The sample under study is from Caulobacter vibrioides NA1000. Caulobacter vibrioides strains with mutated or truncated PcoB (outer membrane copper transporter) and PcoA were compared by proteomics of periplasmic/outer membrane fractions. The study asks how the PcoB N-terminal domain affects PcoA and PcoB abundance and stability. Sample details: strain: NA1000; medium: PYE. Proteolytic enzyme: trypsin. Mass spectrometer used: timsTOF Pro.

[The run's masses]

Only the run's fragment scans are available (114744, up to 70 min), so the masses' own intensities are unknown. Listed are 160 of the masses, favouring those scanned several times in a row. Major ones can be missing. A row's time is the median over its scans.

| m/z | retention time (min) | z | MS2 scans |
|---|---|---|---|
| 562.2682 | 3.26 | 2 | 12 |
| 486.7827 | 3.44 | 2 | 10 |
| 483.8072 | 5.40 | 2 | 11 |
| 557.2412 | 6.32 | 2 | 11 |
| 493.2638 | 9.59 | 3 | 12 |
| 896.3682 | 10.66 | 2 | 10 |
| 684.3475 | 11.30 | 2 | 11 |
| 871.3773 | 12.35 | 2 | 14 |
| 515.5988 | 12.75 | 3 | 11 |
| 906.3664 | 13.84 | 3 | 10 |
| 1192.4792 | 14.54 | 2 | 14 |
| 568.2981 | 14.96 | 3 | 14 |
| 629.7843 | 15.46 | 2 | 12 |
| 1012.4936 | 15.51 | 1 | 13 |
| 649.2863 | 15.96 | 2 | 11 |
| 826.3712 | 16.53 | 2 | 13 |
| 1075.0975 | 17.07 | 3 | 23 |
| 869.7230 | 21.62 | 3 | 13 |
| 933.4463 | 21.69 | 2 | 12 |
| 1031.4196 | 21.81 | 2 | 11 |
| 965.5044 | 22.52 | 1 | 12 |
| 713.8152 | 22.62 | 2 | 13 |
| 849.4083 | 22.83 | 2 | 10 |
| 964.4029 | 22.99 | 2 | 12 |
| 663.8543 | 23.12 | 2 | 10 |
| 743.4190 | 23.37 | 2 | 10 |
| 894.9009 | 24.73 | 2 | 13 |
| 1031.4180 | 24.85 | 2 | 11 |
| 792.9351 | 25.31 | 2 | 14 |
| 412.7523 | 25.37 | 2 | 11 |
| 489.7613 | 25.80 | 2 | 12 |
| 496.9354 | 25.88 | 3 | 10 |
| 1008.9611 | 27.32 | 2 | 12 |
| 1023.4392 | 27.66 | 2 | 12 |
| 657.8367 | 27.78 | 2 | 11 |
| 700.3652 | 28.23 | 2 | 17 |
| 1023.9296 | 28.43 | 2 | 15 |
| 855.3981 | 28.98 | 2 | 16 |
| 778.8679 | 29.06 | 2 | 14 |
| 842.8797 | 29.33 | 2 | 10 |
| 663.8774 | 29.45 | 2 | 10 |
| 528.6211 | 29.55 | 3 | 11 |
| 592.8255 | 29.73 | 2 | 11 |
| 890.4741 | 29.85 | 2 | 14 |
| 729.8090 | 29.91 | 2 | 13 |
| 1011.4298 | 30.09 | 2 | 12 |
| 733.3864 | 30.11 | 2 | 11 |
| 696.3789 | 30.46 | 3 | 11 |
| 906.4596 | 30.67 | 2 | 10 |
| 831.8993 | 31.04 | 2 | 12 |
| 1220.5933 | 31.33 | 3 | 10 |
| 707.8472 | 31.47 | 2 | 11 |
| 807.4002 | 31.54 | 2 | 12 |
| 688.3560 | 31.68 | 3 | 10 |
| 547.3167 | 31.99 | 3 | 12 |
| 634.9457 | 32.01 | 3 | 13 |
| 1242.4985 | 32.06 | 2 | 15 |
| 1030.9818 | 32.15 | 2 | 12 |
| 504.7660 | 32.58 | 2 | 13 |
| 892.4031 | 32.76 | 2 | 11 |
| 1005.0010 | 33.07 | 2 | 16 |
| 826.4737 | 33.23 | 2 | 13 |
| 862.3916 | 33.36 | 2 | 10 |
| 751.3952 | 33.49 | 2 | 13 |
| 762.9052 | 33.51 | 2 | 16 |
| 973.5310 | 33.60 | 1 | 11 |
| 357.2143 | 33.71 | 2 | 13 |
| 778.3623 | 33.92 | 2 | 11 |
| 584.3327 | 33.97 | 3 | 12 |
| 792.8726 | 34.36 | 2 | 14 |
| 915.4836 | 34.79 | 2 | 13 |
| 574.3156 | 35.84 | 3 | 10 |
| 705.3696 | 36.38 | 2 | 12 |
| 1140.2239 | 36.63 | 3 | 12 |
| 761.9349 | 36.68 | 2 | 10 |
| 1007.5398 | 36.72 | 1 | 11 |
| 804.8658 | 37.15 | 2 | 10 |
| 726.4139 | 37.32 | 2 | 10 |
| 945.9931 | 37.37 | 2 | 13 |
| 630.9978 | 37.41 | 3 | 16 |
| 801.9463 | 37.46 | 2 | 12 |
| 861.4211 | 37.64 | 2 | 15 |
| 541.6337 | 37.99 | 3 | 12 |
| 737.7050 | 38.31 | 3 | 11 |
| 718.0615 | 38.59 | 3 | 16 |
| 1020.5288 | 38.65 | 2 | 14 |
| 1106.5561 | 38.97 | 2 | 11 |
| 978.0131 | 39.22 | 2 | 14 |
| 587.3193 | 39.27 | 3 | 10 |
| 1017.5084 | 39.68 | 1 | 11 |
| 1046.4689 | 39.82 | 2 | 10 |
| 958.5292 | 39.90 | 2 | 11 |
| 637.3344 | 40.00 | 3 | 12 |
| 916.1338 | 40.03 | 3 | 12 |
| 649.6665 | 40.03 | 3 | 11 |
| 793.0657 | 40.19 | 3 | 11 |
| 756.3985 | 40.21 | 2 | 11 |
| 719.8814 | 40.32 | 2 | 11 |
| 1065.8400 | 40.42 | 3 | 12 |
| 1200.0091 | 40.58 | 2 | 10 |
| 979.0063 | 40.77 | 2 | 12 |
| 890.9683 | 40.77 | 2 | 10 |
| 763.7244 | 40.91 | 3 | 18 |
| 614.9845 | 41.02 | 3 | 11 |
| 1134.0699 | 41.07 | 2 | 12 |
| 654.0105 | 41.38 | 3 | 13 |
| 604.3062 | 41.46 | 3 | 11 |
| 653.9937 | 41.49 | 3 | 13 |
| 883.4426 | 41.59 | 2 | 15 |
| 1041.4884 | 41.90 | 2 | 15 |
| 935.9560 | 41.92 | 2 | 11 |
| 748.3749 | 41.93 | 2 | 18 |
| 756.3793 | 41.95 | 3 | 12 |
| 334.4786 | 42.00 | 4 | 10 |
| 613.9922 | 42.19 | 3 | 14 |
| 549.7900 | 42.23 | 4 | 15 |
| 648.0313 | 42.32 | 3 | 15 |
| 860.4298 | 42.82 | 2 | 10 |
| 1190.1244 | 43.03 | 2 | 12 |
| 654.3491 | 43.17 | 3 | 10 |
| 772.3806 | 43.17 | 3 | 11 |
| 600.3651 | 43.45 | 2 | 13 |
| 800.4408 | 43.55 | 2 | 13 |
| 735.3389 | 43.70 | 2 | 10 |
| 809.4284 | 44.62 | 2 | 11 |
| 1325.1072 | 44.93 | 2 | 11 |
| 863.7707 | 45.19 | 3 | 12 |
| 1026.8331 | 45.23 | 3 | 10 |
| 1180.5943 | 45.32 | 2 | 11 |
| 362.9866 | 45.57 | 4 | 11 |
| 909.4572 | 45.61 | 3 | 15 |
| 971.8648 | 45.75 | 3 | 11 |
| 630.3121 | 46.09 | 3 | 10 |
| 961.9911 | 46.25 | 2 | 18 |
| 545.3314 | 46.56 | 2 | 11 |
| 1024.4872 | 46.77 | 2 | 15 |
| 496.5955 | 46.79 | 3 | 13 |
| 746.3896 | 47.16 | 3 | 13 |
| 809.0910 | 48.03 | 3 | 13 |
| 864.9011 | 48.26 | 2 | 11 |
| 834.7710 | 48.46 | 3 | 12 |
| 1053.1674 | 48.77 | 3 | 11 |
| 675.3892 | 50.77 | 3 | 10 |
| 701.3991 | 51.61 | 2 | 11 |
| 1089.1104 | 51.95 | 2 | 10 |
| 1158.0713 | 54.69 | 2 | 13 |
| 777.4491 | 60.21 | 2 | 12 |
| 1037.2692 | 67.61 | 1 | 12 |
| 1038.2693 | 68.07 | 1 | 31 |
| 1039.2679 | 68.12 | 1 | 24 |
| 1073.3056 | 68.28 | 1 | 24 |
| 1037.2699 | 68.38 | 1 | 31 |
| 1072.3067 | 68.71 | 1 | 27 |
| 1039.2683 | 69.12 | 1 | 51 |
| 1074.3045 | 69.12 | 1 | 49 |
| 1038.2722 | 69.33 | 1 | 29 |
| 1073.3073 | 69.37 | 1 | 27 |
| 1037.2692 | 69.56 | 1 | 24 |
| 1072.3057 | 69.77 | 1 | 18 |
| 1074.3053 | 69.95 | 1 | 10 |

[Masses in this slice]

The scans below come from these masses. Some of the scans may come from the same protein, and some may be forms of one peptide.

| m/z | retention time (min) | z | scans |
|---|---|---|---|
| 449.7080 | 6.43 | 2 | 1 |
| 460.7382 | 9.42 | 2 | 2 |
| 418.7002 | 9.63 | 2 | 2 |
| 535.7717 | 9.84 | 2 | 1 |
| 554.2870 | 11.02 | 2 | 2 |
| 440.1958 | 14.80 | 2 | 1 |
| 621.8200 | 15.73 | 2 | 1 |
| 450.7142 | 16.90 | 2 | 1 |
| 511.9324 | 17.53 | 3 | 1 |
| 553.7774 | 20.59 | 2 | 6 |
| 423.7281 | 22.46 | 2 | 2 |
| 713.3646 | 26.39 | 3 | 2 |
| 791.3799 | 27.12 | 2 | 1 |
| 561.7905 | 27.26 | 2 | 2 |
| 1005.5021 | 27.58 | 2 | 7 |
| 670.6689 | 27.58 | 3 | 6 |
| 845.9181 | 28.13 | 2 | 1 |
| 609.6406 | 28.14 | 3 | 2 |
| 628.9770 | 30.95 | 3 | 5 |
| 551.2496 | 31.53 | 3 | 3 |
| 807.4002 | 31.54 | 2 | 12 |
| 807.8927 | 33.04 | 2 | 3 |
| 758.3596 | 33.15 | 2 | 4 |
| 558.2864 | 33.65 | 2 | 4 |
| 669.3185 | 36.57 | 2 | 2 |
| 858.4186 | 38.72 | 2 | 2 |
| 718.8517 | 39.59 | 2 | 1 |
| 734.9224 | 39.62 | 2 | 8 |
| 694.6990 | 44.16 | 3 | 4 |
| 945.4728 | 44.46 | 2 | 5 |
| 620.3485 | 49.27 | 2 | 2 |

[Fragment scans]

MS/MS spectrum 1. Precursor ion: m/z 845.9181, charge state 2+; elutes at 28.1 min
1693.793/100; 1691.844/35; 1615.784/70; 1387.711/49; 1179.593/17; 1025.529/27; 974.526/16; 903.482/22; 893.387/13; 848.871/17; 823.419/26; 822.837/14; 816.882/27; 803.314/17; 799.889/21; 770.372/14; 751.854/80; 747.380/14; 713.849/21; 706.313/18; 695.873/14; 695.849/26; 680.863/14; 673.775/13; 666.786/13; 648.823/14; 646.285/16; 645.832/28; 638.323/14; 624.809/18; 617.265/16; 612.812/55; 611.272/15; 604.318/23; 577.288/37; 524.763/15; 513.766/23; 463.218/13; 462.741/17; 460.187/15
Assignment: LTRPEPETTQAYDLG
Reliability: 99%
Protein: TonB-dependent receptor (CCNA_00210, A0A0H3C4Q2)
Assignments: 462.741 is b8²⁺ | 463.218 is internal AYDL | 577.288 is b10²⁺ | 612.812 is b11²⁺ | 751.854 is b13²⁺ | 799.889 is b14-NH3²⁺ | 823.419 is b7 | 1025.529 is b9 | 1387.711 is b12 | 1615.784 is b14

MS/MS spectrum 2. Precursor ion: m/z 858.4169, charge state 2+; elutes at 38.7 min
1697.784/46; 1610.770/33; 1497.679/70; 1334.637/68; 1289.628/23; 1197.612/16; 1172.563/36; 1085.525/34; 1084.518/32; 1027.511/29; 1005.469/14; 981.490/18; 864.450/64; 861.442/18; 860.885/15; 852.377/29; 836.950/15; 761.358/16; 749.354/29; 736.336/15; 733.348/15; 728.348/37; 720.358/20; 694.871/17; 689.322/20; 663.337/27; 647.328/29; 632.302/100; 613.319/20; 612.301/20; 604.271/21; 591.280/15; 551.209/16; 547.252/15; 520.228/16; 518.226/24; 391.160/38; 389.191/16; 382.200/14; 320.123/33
Assignment: GFDAQLGYKPEQYLS
Reliability: 99%
Protein: TonB-dependent receptor (CCNA_00210, A0A0H3C4Q2)
Assignments: 320.123 is b3 | 382.200 is y3 | 391.160 is b4 | 518.226 is internal PEQY | 632.302 is b6 | 663.337 is y11²⁺ | 689.322 is b7 | 749.354 is b13²⁺ | 852.377 is b8 | 864.450 is y7 | 1027.511 is y8 | 1084.518 is y9 | 1085.525 is y9 13C | 1197.612 is y10 | 1334.637 is b12 | 1497.679 is b13 | 1610.770 is b14

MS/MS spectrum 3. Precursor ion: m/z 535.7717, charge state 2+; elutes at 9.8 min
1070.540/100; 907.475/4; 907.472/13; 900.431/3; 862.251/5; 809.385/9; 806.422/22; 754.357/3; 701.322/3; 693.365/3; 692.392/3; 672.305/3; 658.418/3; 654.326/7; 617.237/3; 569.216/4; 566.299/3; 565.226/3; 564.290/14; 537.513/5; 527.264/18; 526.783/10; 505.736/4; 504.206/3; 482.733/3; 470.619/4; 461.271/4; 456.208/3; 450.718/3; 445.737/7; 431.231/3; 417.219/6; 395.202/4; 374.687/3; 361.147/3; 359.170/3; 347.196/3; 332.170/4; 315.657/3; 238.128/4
Assignment: YTNKFQNR
Reliability: 99%
Protein: TonB-dependent receptor (CCNA_00210, A0A0H3C4Q2)
Assignments: 361.147 is b3-H2O | 395.202 is y6-NH3²⁺ | 417.219 is y3 | 527.264 is p-NH3²⁺ | 564.290 is y4 | 654.326 is b5 | 692.392 is y5 | 806.422 is y6 | 907.475 is y7 | 1070.540 is p

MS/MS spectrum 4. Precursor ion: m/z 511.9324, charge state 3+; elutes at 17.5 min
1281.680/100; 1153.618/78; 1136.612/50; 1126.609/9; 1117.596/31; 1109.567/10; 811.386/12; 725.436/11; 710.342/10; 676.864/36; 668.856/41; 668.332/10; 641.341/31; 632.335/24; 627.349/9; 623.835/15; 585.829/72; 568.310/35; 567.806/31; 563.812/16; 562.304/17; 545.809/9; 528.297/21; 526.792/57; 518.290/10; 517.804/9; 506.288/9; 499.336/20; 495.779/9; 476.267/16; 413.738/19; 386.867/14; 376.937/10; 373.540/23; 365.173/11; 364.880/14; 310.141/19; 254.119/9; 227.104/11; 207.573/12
Assignment: KLTRPEPETTQAY
Reliability: 99%
Protein: TonB-dependent receptor (CCNA_00210, A0A0H3C4Q2)
Assignments: 227.104 is internal PE | 476.267 is b8²⁺ | 499.336 is b4 | 526.792 is b9²⁺ | 568.310 is b10-H2O²⁺ | 632.335 is b11-H2O²⁺ | 641.341 is b11²⁺ | 676.864 is b12²⁺ | 725.436 is b6 | 1153.618 is b10 | 1281.680 is b11

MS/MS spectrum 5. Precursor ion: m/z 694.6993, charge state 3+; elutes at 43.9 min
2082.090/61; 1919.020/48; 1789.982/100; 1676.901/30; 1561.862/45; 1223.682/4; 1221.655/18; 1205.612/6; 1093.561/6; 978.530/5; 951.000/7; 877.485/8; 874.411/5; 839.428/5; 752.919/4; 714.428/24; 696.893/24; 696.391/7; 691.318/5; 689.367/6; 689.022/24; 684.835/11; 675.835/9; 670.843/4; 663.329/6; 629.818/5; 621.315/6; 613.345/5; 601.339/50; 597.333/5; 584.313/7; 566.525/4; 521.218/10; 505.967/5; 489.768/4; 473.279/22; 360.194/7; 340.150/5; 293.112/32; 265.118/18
Assignment: YELDGLGLKDTYLQINAR
Reliability: 99%
Protein: TonB-dependent receptor (CCNA_00210, A0A0H3C4Q2)
Assignments: 265.118 is a2 | 293.112 is b2 | 360.194 is y3 | 473.279 is y4 | 489.768 is y8²⁺ | 521.218 is b4 | 584.313 is y5-NH3 | 597.333 is y16³⁺ | 601.339 is y5 | 663.329 is a6 | 675.835 is b12-H2O²⁺ | 684.835 is b12²⁺ | 689.022 is p-NH3³⁺ | 691.318 is b6 | 696.391 is y12²⁺ | 714.428 is y6 | 752.919 is y13²⁺ | 877.485 is y7 | 951.000 is y17-H2O²⁺ | 978.530 is y8 | 1093.561 is y9 | 1205.612 is b11 | 1221.655 is y10 | 1561.862 is y14 | 1676.901 is y15 | 1789.982 is y16 | 1919.020 is y17 | 2082.090 is p

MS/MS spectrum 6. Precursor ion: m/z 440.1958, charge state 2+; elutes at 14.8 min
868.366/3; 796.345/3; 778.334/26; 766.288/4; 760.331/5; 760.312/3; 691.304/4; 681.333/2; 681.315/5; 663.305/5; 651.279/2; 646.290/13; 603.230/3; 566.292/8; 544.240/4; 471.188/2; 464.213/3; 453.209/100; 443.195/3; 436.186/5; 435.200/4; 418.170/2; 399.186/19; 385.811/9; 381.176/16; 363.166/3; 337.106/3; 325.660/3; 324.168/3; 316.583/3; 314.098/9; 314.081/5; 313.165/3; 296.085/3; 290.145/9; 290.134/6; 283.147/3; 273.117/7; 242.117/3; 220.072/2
Assignment: none found

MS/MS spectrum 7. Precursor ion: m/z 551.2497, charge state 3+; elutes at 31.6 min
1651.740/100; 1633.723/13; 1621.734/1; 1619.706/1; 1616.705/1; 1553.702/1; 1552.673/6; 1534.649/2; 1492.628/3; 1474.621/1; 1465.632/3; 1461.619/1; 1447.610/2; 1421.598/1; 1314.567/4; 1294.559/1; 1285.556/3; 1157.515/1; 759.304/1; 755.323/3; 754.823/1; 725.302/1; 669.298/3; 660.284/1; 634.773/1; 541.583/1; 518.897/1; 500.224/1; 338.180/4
Assignment: VSQATLNQFSAEYR plus a calcium ion in place of two protons (+37.947 Da), site not determined
Reliability: 40%
Protein: TonB-dependent receptor (CCNA_00210, A0A0H3C4Q2), if the peptide is right
Assignments: 338.180 is y2 | 660.284 is y11-H2O²⁺ | 669.298 is y11²⁺ | 1314.567 is b12 | 1447.610 is y12-H2O | 1465.632 is y12 | 1534.649 is y13-H2O | 1552.673 is y13 | 1651.740 is p

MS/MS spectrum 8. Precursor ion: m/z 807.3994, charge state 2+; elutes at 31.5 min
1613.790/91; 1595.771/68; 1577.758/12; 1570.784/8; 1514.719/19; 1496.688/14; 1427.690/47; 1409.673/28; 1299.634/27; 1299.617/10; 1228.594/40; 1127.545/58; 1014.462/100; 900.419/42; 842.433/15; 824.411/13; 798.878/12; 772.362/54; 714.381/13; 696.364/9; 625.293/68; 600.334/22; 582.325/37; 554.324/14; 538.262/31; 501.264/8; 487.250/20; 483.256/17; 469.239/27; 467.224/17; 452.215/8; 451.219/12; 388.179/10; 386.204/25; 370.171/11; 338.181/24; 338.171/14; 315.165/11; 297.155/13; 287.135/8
Assignment: VSQATLNQFSAEYR
Reliability: 99%
Protein: TonB-dependent receptor (CCNA_00210, A0A0H3C4Q2)
Assignments: 287.135 is internal SQA | 297.155 is b3-H2O | 315.165 is b3 | 338.181 is y2 | 386.204 is b4 | 388.179 is internal SQAT | 467.224 is y3 | 469.239 is b5-H2O | 487.250 is b5 | 538.262 is y4 | 582.325 is b6-H2O | 600.334 is b6 | 625.293 is y5 | 696.364 is b7-H2O | 714.381 is b7 | 772.362 is y6 | 798.878 is p-NH3²⁺ | 842.433 is b8 | 900.419 is y7 | 1014.462 is y8 | 1127.545 is y9 | 1228.594 is y10 | 1299.634 is y11 | 1409.673 is y12-H2O | 1427.690 is y12 | 1514.719 is y13 | 1613.790 is p

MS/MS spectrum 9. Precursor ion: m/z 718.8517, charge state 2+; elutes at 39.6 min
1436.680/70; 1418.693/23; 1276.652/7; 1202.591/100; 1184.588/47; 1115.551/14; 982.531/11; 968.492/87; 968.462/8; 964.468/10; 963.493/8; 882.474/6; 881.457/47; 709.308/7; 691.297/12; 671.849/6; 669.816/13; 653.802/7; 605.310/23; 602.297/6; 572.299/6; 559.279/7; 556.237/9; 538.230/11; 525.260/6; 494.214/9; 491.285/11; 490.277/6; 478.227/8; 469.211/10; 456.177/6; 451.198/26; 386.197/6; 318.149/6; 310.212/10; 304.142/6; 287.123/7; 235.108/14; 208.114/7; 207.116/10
Assignment: YASFSYIDTELK
Reliability: 90%
Protein: TonB-dependent receptor (CCNA_00210, A0A0H3C4Q2)
Assignments: 207.116 is a2 | 235.108 is b2 | 451.198 is b4-H2O | 469.211 is b4 | 538.230 is b5-H2O | 556.237 is b5 | 605.310 is y5 | 881.457 is y7 | 968.492 is y8 | 1115.551 is y9 | 1184.588 is y10-H2O | 1202.591 is y10 | 1436.680 is p

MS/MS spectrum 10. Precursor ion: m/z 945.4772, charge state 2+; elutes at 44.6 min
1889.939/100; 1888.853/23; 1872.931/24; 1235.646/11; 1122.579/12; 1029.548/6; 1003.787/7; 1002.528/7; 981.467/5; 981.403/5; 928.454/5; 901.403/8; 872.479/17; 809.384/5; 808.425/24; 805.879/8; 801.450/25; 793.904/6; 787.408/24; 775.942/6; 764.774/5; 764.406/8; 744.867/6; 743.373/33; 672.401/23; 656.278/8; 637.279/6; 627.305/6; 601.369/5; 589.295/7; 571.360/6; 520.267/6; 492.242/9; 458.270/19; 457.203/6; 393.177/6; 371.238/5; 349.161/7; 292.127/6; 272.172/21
Assignment: YQTVYISYAETISVPR
Reliability: 90%
Protein: TonB-dependent receptor (CCNA_00210, A0A0H3C4Q2)
Assignments: 272.172 is y2 | 292.127 is b2 | 371.238 is y3 | 393.177 is b3 | 458.270 is y4 | 492.242 is b4 | 571.360 is y5 | 672.401 is y6 | 801.450 is y7 | 872.479 is y8 | 1122.579 is y10 | 1235.646 is y11

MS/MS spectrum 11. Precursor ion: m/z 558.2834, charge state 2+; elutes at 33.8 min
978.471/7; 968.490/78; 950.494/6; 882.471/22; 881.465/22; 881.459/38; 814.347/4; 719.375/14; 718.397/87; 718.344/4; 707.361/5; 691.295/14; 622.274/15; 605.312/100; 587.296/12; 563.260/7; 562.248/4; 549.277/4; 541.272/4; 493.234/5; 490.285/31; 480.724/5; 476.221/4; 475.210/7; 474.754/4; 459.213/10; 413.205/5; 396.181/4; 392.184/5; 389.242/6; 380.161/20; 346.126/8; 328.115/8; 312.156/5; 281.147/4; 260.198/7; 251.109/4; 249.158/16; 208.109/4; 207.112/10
Compared with scan 9, this peptide measures about 321.14 Da lighter. Shared peaks include scan 9's y5, y7 and y8.
Assignment: FSYIDTELK
Reliability: 99%
Protein: TonB-dependent receptor (CCNA_00210, A0A0H3C4Q2)
Assignments: 207.112 is a2 | 260.198 is y2 | 328.115 is internal DTE-H2O | 346.126 is internal DTE | 380.161 is b3-H2O | 389.242 is y3 | 490.285 is y4 | 549.277 is p-H2O²⁺ | 605.312 is y5 | 718.397 is y6 | 881.459 is y7 | 968.490 is y8

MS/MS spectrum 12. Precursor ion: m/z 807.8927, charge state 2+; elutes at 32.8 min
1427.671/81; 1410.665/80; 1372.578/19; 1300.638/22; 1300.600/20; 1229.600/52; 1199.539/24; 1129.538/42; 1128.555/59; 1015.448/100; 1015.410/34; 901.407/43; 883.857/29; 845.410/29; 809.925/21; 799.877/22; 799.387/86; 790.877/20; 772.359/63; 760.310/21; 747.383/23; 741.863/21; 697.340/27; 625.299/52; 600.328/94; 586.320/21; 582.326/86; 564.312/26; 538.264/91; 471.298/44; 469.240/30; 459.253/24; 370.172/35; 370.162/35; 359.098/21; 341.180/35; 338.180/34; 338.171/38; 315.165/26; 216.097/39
Compared with scan 8, this peptide measures about 0.99 Da heavier. Shared peaks include that scan's b3, b6, y2, y4, y5 and y6. Moved by the same mass: scan 8's y7 to 901.407, y8 to 1015.448, y10 to 1229.600, y11 to 1300.600.
Assignment: VSQATLNQ[+0.9840]FSAEYR
Reliability: 95%
Protein: TonB-dependent receptor (CCNA_00210, A0A0H3C4Q2)
Assignments: 216.097 is internal SQ | 315.165 is b3 | 338.180 is y2 | 469.240 is b5-H2O | 538.264 is y4 | 582.326 is b6-H2O | 600.328 is b6 | 625.299 is y5 | 697.340 is b7-NH3 | 772.359 is y6 | 799.387 is p-NH3²⁺ | 901.407 is y7 | 1015.448 is y8 | 1229.600 is y10 | 1300.600 is y11 | 1410.665 is y12-H2O

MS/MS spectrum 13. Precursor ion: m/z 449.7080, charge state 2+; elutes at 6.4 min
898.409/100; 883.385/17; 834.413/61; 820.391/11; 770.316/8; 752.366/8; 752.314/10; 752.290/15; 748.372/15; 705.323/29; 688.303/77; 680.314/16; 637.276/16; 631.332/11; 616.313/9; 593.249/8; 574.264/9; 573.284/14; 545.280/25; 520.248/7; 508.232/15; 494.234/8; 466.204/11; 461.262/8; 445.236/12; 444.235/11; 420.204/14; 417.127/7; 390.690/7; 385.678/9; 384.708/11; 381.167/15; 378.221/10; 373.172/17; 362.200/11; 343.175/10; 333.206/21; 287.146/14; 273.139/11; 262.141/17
Assignment: GRFM[+15.9949]EDK
Reliability: 90%
Protein: TonB-dependent receptor (CCNA_00210, A0A0H3C4Q2)
Assignments: 262.141 is y2 | 333.206 is a3 | 373.172 is y3-H2O | 444.235 is b4-CH4SO | 508.232 is b4 | 637.276 is b5 | 688.303 is b6-CH4SO | 752.314 is b6 | 898.409 is p

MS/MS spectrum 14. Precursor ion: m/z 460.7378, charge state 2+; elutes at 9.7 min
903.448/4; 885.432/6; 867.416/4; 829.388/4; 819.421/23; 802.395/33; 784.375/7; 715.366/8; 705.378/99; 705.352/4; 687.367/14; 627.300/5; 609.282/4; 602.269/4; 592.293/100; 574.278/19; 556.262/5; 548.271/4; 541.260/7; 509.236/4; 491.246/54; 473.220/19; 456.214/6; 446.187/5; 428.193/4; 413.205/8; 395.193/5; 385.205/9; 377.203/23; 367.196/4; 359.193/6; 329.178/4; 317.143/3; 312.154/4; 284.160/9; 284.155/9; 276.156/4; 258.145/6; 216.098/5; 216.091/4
Assignment: TNLTNTEK
Reliability: 99%
Protein: TonB-dependent receptor (CCNA_00210, A0A0H3C4Q2)
Assignments: 216.098 is b2 | 258.145 is y2-H2O | 276.156 is y2 | 312.154 is b3-NH3 | 317.143 is internal TNT | 329.178 is b3 | 359.193 is y3-H2O | 377.203 is y3 | 413.205 is b4-NH3 | 446.187 is internal TNTE | 491.246 is y4 | 574.278 is y5-H2O | 592.293 is y5 | 687.367 is y6-H2O | 705.378 is y6 | 802.395 is y7-NH3 | 819.421 is y7

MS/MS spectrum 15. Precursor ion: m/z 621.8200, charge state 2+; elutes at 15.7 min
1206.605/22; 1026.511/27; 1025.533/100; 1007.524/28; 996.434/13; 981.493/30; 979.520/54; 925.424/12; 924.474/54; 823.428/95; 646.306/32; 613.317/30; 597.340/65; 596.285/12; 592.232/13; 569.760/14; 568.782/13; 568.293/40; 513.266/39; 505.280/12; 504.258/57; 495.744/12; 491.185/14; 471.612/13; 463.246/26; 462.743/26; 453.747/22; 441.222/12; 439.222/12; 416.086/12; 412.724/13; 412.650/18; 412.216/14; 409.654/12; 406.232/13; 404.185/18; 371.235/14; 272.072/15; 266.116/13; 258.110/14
Compared with scan 1, the neutral mass is about 448.20 Da lighter. Shared peaks include that scan's b7, b8²⁺ and b9.
Assignment: LTRPEPETTQA
Reliability: 98%
Protein: TonB-dependent receptor (CCNA_00210, A0A0H3C4Q2)
Assignments: 371.235 is b3 | 412.216 is b7²⁺ | 462.743 is b8²⁺ | 463.246 is b8²⁺ 13C | 504.258 is b9-H2O²⁺ | 513.266 is b9²⁺ | 568.293 is b10-H2O²⁺ | 568.782 is b10-NH3²⁺ | 597.340 is b5 | 613.317 is p-NH3²⁺ | 646.306 is y6 | 823.428 is b7 | 924.474 is b8 | 1007.524 is b9-H2O | 1025.533 is b9

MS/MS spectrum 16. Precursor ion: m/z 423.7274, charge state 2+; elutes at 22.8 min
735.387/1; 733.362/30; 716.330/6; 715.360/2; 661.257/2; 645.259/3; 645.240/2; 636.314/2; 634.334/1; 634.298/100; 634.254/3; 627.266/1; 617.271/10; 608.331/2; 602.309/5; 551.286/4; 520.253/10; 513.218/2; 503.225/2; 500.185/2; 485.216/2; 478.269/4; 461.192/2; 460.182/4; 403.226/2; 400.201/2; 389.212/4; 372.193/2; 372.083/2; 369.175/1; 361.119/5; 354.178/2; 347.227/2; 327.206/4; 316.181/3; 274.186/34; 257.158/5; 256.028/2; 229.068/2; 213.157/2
Assignment: LVNMDVR
Reliability: 99%
Protein: TonB-dependent receptor (CCNA_00210, A0A0H3C4Q2)
Assignments: 213.157 is b2 | 257.158 is y2-NH3 | 274.186 is y2 | 327.206 is b3 | 361.119 is internal NMD | 372.193 is y3-NH3 | 389.212 is y3 | 460.182 is internal VNMD | 503.225 is y4-NH3 | 520.253 is y4 | 617.271 is y5-NH3 | 634.298 is y5 | 715.360 is y6-H2O | 716.330 is y6-NH3 | 733.362 is y6

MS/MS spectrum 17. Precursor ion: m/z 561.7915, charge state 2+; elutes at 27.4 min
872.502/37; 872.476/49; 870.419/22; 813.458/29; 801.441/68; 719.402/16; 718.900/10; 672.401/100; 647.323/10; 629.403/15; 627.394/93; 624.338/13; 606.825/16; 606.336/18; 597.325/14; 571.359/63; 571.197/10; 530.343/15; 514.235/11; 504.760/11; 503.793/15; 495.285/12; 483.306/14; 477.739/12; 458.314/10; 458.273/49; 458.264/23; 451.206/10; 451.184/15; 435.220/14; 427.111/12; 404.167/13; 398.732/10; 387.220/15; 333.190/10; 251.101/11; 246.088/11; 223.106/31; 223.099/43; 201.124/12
Against scan 10, the neutral mass is about 767.37 Da lighter. The peaks in common include scan 10's y4, y5, y6, y7 and y8.
Assignment: SYAETISVPR
Reliability: 99%
Protein: TonB-dependent receptor (CCNA_00210, A0A0H3C4Q2)
Assignments: 201.124 is internal IS | 223.106 is a2 | 251.101 is b2 | 451.184 is b4 | 458.273 is y4 | 571.359 is y5 | 672.401 is y6 | 801.441 is y7 | 872.476 is y8

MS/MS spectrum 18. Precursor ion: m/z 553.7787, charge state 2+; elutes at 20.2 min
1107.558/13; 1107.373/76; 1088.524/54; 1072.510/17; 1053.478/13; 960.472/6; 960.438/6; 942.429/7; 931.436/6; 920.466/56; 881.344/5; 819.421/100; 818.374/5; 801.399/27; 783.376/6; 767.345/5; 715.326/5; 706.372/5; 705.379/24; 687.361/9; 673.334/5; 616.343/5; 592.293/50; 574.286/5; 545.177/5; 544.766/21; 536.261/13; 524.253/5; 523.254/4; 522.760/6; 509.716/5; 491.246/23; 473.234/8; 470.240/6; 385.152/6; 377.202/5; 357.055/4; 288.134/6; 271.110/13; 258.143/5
Compared with scan 14, the neutral mass is about 186.08 Da heavier. Recurring here: scan 14's y3, y4, y5, y6 and y7.
Assignment: WTNLTNTEK
Reliability: 99%
Protein: TonB-dependent receptor (CCNA_00210, A0A0H3C4Q2)
Assignments: 258.143 is y2-H2O | 288.134 is b2 | 377.202 is y3 | 385.152 is b3-NH3 | 473.234 is y4-H2O | 491.246 is y4 | 544.766 is p-H2O²⁺ | 574.286 is y5-H2O | 592.293 is y5 | 687.361 is y6-H2O | 705.379 is y6 | 819.421 is y7 | 920.466 is y8 | 942.429 is b8-H2O | 960.438 is b8

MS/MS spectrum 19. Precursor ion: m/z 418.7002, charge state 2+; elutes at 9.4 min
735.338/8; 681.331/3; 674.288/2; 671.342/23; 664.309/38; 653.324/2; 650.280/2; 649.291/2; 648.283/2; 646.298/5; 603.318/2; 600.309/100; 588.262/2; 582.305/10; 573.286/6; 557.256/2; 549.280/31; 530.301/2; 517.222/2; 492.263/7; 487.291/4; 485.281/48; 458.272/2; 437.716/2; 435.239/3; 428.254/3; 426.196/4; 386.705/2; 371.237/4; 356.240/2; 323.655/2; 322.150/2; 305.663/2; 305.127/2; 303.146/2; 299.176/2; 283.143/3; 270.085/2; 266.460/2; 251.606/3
Assignment: TADGGIM[+15.9949]R
Reliability: 99%
Protein: TonB-dependent receptor (CCNA_00210, A0A0H3C4Q2)
Assignments: 305.127 is y2-NH3 | 322.150 is y2 | 323.655 is y6-H2O²⁺ | 371.237 is y3-CH4SO | 435.239 is y3 | 485.281 is y5-CH4SO | 492.263 is y4 | 549.280 is y5 | 600.309 is y6-CH4SO | 646.298 is y6-H2O | 664.309 is y6 | 671.342 is y7-CH4SO | 735.338 is y7

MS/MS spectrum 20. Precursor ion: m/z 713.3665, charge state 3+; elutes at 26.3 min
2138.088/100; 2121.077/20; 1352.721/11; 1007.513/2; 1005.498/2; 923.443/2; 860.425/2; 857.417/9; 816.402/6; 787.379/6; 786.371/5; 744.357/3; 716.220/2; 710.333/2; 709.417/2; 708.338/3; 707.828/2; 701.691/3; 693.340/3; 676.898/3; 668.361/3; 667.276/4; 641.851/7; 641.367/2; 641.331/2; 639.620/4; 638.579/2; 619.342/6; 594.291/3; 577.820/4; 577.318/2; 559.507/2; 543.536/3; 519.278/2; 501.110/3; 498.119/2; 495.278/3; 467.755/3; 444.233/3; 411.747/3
Assignment: KLTRPEPETTQAYDLGYR
Reliability: 90%
Protein: TonB-dependent receptor (CCNA_00210, A0A0H3C4Q2)
Assignments: 411.747 is b7²⁺ | 467.755 is b8-NH3²⁺ | 577.318 is b10²⁺ | 594.291 is y10²⁺ | 668.361 is b12-NH3²⁺ | 786.371 is y6 | 857.417 is y7 | 1005.498 is y17²⁺ | 1352.721 is b12 | 2138.088 is p

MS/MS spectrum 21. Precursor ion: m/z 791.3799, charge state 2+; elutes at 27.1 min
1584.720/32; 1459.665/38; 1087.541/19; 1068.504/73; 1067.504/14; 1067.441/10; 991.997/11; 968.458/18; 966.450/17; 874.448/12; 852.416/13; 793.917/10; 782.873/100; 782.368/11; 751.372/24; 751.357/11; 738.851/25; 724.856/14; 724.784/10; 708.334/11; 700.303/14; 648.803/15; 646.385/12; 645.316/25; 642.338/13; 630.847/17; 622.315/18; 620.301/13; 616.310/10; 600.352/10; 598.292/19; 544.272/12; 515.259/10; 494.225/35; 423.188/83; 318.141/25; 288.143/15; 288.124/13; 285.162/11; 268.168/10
Relative to scan 18, this peptide measures about 475.20 Da heavier. Shifted by that mass: scan 18's y3 to 852.416 (y8 here), y4 to 966.450 (y9 here), y5 to 1067.504 (y10 here).
Assignment: WTNLTNTEKAPGYS
Reliability: 99%
Protein: TonB-dependent receptor (CCNA_00210, A0A0H3C4Q2)
Assignments: 423.188 is y4 | 494.225 is y5 | 515.259 is b4 | 598.292 is b5-H2O | 616.310 is b5 | 620.301 is b11-NH3²⁺ | 622.315 is y6 | 648.803 is b12-NH3²⁺ | 738.851 is b13²⁺ | 751.357 is y7 | 782.368 is p-H2O²⁺ | 782.873 is p-NH3²⁺ | 852.416 is y8 | 966.450 is y9 | 1067.504 is y10 | 1459.665 is b13-NH3

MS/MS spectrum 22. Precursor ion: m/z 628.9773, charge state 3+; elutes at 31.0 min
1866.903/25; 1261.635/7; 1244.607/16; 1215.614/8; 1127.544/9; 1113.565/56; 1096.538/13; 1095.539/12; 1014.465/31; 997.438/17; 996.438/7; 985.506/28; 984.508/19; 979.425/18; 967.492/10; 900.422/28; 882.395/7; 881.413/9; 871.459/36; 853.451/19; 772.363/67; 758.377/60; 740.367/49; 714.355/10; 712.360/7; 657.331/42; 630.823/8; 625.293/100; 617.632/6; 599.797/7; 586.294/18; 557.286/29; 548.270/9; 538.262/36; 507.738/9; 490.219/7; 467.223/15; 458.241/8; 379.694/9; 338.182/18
Compared with scan 8, this peptide measures about 271.13 Da heavier. Shared peaks include scan 8's y2, y3, y4, y5, y6, y7, y8 and y9. Shifted by that mass: scan 8's b3 to 586.294 (b5 here), b4 to 657.331 (b6 here), b5 to 758.377 (b7 here), b6 to 871.459 (b8 here), b7 to 985.506 (b9 here).
Assignment: DRVSQATLNQFSAEYR
Reliability: 99%
Protein: TonB-dependent receptor (CCNA_00210, A0A0H3C4Q2)
Assignments: 338.182 is y2 | 379.694 is b7²⁺ | 458.241 is b4 | 467.223 is y3 | 507.738 is y8²⁺ | 538.262 is y4 | 557.286 is b10²⁺ | 586.294 is b5 | 625.293 is y5 | 630.823 is b11²⁺ | 657.331 is b6 | 714.355 is y12²⁺ | 740.367 is b7-H2O | 758.377 is b7 | 772.363 is y6 | 853.451 is b8-H2O | 871.459 is b8 | 900.422 is y7 | 967.492 is b9-H2O | 985.506 is b9 | 997.438 is y8-NH3 | 1014.465 is y8 | 1096.538 is b10-NH3 | 1113.565 is b10 | 1127.544 is y9

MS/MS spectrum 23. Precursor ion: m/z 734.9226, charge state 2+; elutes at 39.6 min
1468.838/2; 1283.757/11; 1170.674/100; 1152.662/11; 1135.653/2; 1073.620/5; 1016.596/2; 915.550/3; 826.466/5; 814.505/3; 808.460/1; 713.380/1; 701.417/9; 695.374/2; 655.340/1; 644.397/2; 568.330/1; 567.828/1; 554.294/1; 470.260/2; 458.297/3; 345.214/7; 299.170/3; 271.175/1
Assignment: ANIPGTTLGSVLPTK
Reliability: 99%
Protein: TonB-dependent receptor (CCNA_00210, A0A0H3C4Q2)
Assignments: 271.175 is a3 | 299.170 is b3 | 345.214 is y3 | 458.297 is y4 | 470.260 is internal PGTTL | 554.294 is b6 | 644.397 is y6 | 655.340 is b7 | 701.417 is y7 | 814.505 is y8 | 915.550 is y9 | 1016.596 is y10 | 1073.620 is y11 | 1152.662 is y12-H2O | 1170.674 is y12 | 1283.757 is y13 | 1468.838 is p

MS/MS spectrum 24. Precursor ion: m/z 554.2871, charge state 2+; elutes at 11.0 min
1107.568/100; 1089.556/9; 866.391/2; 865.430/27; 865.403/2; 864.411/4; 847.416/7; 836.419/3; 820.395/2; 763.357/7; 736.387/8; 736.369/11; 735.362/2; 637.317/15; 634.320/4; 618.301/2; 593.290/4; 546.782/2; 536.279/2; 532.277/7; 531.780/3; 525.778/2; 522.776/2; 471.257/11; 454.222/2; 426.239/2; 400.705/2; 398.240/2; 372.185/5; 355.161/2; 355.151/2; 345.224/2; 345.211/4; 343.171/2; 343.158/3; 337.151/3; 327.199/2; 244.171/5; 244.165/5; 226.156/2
Assignment: GK[+57.0215]EVYETPK
Reliability: 70%
Protein: TonB-dependent receptor (CCNA_00210, A0A0H3C4Q2), if the peptide is right
Assignments: 226.156 is y2-H2O | 244.165 is y2 | 327.199 is y3-H2O | 345.211 is y3 | 355.161 is b3-NH3 | 372.185 is b3 | 454.222 is b4-NH3 | 471.257 is b4 | 525.778 is y8²⁺ | 634.320 is b5 | 637.317 is y5 | 735.362 is a6 | 736.387 is y6 | 763.357 is b6 | 836.419 is a7 | 847.416 is y7-H2O | 864.411 is b7 | 865.430 is y7 | 1107.568 is p

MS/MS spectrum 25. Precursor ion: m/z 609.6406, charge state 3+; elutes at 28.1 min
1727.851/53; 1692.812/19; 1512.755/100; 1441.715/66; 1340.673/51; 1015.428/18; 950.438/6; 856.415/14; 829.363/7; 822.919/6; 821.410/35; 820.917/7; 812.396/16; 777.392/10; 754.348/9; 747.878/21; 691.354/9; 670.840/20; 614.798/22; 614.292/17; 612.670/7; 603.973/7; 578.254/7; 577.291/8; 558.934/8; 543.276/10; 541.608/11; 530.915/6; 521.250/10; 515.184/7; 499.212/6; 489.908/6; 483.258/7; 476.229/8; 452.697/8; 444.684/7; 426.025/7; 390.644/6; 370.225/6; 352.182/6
Against scan 8, this peptide measures about 213.12 Da heavier. Shifted by that mass: that scan's y9 to 1340.673 (y11 here), y10 to 1441.715 (y12 here), y11 to 1512.755 (y13 here), y13 to 1727.851 (y15 here).
Assignment: VSQATLNQFSAEYRGR
Reliability: 90%
Protein: TonB-dependent receptor (CCNA_00210, A0A0H3C4Q2)
Assignments: 603.973 is p-NH3³⁺ | 614.292 is y10²⁺ | 614.798 is y10²⁺ 13C | 670.840 is y11²⁺ | 747.878 is y13-H2O²⁺ | 812.396 is y14-NH3²⁺ | 820.917 is y14²⁺ | 1340.673 is y11 | 1441.715 is y12 | 1512.755 is y13 | 1727.851 is y15

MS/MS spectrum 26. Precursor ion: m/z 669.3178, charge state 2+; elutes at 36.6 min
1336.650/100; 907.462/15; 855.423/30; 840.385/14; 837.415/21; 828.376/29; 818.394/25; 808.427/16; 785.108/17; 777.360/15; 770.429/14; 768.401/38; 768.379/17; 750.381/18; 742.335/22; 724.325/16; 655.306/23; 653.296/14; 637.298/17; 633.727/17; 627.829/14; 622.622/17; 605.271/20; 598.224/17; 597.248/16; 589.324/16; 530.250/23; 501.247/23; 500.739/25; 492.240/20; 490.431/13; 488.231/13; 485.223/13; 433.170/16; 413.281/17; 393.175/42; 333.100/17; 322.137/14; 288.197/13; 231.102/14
Assignment: YQTVYISYAET
Reliability: 99%
Protein: TonB-dependent receptor (CCNA_00210, A0A0H3C4Q2)
Assignments: 322.137 is internal SYA | 393.175 is b3 | 492.240 is b4 | 637.298 is b5-H2O | 655.306 is b5 | 750.381 is b6-H2O | 828.376 is y7-H2O | 837.415 is b7-H2O | 855.423 is b7

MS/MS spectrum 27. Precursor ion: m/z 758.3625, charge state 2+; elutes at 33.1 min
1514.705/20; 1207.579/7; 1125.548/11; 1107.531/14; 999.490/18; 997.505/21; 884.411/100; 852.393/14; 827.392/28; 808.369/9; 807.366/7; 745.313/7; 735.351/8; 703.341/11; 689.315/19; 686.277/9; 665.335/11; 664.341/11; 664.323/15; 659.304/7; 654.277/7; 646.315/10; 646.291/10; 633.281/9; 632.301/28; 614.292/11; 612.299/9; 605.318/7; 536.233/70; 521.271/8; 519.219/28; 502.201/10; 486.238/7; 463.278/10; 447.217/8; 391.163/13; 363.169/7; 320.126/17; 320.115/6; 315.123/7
Relative to scan 2, this peptide measures about 200.11 Da lighter. The peaks in common include that scan's b3, b4, b6, b7 and b8. Shifted by that mass: that scan's y8 to 827.392 (y6 here), y9 to 884.411 (y7 here), y10 to 997.505 (y8 here).
Assignment: GFDAQLGYKPEQY
Reliability: 99%
Protein: TonB-dependent receptor (CCNA_00210, A0A0H3C4Q2)
Assignments: 320.126 is b3 | 391.163 is b4 | 502.201 is b5-NH3 | 519.219 is b5 | 536.233 is y4 | 614.292 is b6-H2O | 632.301 is b6 | 646.315 is y5-H2O | 659.304 is b12-NH3²⁺ | 664.323 is y5 | 689.315 is b7 | 827.392 is y6 | 852.393 is b8 | 884.411 is y7 | 997.505 is y8 | 1107.531 is y9-H2O | 1125.548 is y9

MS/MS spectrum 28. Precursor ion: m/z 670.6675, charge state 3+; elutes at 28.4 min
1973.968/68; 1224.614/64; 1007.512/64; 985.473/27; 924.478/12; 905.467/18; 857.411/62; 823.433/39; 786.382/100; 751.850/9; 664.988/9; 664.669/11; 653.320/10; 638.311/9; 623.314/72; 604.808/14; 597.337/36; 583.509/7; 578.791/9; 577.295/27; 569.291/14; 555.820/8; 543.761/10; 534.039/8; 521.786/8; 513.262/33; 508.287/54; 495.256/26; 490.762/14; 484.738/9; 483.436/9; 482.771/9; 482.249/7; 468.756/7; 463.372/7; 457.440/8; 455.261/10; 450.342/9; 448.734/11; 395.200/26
Against scan 20, this peptide measures about 128.10 Da lighter. The peaks in common include scan 20's y6 and y7. Moved by the same mass, divided by the ion's charge: that scan's b10²⁺ to 513.262 (b9²⁺ here), b12 to 1224.614 (b11 here).
Assignment: LTRPEPETTQAYDLGYR
Reliability: 99%
Protein: TonB-dependent receptor (CCNA_00210, A0A0H3C4Q2)
Assignments: 395.200 is y3 | 508.287 is y4 | 513.262 is b9²⁺ | 543.761 is y9²⁺ | 577.295 is b10²⁺ | 597.337 is b5 | 623.314 is y5 | 664.669 is p-H2O³⁺ | 664.988 is p-NH3³⁺ | 751.850 is b13²⁺ | 786.382 is y6 | 823.433 is b7 | 857.411 is y7 | 924.478 is b8 | 985.473 is y8 | 1007.512 is b9-H2O | 1224.614 is b11

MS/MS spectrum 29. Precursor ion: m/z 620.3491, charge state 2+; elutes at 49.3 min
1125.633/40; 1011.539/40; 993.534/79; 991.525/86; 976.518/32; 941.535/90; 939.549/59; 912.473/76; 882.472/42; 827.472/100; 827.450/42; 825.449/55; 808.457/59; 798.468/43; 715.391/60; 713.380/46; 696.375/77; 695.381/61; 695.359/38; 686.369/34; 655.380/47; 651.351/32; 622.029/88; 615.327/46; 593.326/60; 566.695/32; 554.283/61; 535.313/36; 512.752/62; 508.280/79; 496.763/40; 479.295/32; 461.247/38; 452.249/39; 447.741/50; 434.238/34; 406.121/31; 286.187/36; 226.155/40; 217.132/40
Assignment: ANIPGTTLGSVLP
Reliability: 85%
Protein: TonB-dependent receptor (CCNA_00210, A0A0H3C4Q2)
Assignments: 554.283 is b6 | 825.449 is b9 | 912.473 is b10 | 941.535 is y10 | 993.534 is b11-H2O | 1011.539 is b11

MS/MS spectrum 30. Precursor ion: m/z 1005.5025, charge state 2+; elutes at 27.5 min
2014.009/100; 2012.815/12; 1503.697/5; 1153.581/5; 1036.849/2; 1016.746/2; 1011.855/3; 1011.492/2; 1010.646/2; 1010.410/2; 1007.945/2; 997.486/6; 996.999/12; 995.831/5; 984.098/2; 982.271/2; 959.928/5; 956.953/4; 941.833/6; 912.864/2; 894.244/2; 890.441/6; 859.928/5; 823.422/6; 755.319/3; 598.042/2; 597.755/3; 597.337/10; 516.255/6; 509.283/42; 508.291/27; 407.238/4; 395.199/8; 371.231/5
Same neutral mass as scan 28, in a different charge state. The peaks in common include that scan's b5, b7, y3 and y4.
Assignment: LTRPEPETTQAYDLGYR
Reliability: 90%
Protein: TonB-dependent receptor (CCNA_00210, A0A0H3C4Q2)
Assignments: 395.199 is y3 | 508.291 is y4 | 597.337 is b5 | 823.422 is b7 | 996.999 is p-NH3²⁺ | 1153.581 is b10

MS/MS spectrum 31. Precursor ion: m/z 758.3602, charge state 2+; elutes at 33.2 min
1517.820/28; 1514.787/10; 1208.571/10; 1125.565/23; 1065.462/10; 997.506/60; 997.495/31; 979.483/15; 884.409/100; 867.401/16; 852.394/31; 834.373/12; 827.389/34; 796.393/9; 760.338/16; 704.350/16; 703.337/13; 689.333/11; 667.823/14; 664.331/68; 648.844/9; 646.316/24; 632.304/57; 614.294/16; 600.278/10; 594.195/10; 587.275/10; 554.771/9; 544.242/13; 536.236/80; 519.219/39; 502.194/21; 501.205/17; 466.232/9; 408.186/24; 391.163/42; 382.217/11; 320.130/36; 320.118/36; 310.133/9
The same precursor as scan 27 and at about the same time. Shared peaks include scan 27's b6, b8, y4, y5, y6, y7, y8 and y9.
Assignment: GFDAQLGYKPEQY
Reliability: 99%
Protein: TonB-dependent receptor (CCNA_00210, A0A0H3C4Q2)
Assignments: 320.130 is b3 | 391.163 is b4 | 501.205 is b5-H2O | 502.194 is b5-NH3 | 519.219 is b5 | 536.236 is y4 | 554.771 is y9-NH3²⁺ | 614.294 is b6-H2O | 632.304 is b6 | 646.316 is y5-H2O | 664.331 is y5 | 667.823 is b12²⁺ | 689.333 is b7 | 827.389 is y6 | 834.373 is b8-H2O | 852.394 is b8 | 867.401 is y7-NH3 | 884.409 is y7 | 979.483 is y8-H2O | 997.495 is y8 | 1125.565 is y9

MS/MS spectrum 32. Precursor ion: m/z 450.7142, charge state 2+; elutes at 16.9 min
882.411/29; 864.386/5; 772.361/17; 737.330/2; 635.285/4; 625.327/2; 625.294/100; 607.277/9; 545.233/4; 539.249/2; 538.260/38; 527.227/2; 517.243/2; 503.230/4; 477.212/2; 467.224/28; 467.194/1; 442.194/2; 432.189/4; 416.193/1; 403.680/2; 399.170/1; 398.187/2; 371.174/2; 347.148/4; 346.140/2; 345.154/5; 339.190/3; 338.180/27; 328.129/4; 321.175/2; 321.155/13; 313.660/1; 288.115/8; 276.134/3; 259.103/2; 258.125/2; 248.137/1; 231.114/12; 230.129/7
Relative to scan 8, the neutral mass is about 713.37 Da lighter. Shared peaks include that scan's y2, y3, y4, y5 and y6.
Assignment: QFSAEYR
Reliability: 99%
Protein: TonB-dependent receptor (CCNA_00210, A0A0H3C4Q2)
Assignments: 248.137 is a2 | 258.125 is b2-H2O | 276.134 is b2 | 321.155 is y2-NH3 | 338.180 is y2 | 345.154 is b3-H2O | 346.140 is b3-NH3 | 416.193 is b4-H2O | 467.224 is y3 | 538.260 is y4 | 545.233 is b5-H2O | 607.277 is y5-H2O | 625.294 is y5 | 772.361 is y6

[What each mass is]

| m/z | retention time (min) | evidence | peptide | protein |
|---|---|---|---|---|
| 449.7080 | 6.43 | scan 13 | GRFM[+15.9949]EDK | TonB-dependent receptor (A0A0H3C4Q2) |
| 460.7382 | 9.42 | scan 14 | TNLTNTEK | TonB-dependent receptor (A0A0H3C4Q2) |
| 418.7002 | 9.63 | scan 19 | TADGGIM[+15.9949]R | TonB-dependent receptor (A0A0H3C4Q2) |
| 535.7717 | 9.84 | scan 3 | YTNKFQNR | TonB-dependent receptor (A0A0H3C4Q2) |
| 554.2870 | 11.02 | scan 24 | GK[+57.0215]EVYETPK (uncertain) | TonB-dependent receptor (A0A0H3C4Q2), if the peptide is right |
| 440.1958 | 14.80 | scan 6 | unknown | - |
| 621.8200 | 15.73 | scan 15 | LTRPEPETTQA | TonB-dependent receptor (A0A0H3C4Q2) |
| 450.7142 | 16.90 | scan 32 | QFSAEYR | TonB-dependent receptor (A0A0H3C4Q2) |
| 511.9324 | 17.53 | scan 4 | KLTRPEPETTQAY | TonB-dependent receptor (A0A0H3C4Q2) |
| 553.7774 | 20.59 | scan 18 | WTNLTNTEK | TonB-dependent receptor (A0A0H3C4Q2) |
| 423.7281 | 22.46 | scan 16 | LVNMDVR | TonB-dependent receptor (A0A0H3C4Q2) |
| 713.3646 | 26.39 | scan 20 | KLTRPEPETTQAYDLGYR | TonB-dependent receptor (A0A0H3C4Q2) |
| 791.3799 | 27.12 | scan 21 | WTNLTNTEKAPGYS | TonB-dependent receptor (A0A0H3C4Q2) |
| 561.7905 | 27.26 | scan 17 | SYAETISVPR | TonB-dependent receptor (A0A0H3C4Q2) |
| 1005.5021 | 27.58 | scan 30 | LTRPEPETTQAYDLGYR | TonB-dependent receptor (A0A0H3C4Q2) |
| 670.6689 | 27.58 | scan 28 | LTRPEPETTQAYDLGYR | TonB-dependent receptor (A0A0H3C4Q2) |
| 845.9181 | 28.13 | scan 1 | LTRPEPETTQAYDLG | TonB-dependent receptor (A0A0H3C4Q2) |
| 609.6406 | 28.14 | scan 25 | VSQATLNQFSAEYRGR | TonB-dependent receptor (A0A0H3C4Q2) |
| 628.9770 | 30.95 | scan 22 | DRVSQATLNQFSAEYR | TonB-dependent receptor (A0A0H3C4Q2) |
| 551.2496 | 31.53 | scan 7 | VSQATLNQFSAEYR + a calcium ion in place of two protons (+37.947 Da) (site open) (only a guess) | TonB-dependent receptor (A0A0H3C4Q2), if the peptide is right |
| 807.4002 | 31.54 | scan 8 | VSQATLNQFSAEYR | TonB-dependent receptor (A0A0H3C4Q2) |
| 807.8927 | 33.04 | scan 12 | VSQATLNQ[+0.9840]FSAEYR | TonB-dependent receptor (A0A0H3C4Q2) |
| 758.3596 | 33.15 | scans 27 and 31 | GFDAQLGYKPEQY | TonB-dependent receptor (A0A0H3C4Q2) |
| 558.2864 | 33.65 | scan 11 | FSYIDTELK | TonB-dependent receptor (A0A0H3C4Q2) |
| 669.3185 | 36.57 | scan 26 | YQTVYISYAET | TonB-dependent receptor (A0A0H3C4Q2) |
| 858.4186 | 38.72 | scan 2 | GFDAQLGYKPEQYLS | TonB-dependent receptor (A0A0H3C4Q2) |
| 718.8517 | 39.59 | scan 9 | YASFSYIDTELK | TonB-dependent receptor (A0A0H3C4Q2) |
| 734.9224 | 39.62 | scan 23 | ANIPGTTLGSVLPTK | TonB-dependent receptor (A0A0H3C4Q2) |
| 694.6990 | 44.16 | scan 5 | YELDGLGLKDTYLQINAR | TonB-dependent receptor (A0A0H3C4Q2) |
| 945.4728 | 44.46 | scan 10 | YQTVYISYAETISVPR | TonB-dependent receptor (A0A0H3C4Q2) |
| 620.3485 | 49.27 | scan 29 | ANIPGTTLGSVLP | TonB-dependent receptor (A0A0H3C4Q2) |

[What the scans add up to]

- Scans 1, 2, 3, 4, 5, 8, 9, 10, 11, 12, 13, 14, 15, 16, 17, 18, 19, 20, 21, 22, 23, 25, 26, 27, 28, 29, 30, 31 and 32: 26 peptides of TonB-dependent receptor (CCNA_00210, A0A0H3C4Q2). These scans cover residues 447-454, 457-479, 565-580, 588-605, 618-625, 649-663, 665-691 and 728-766 of its 803 residues. Scans 7 and 24 may belong here too.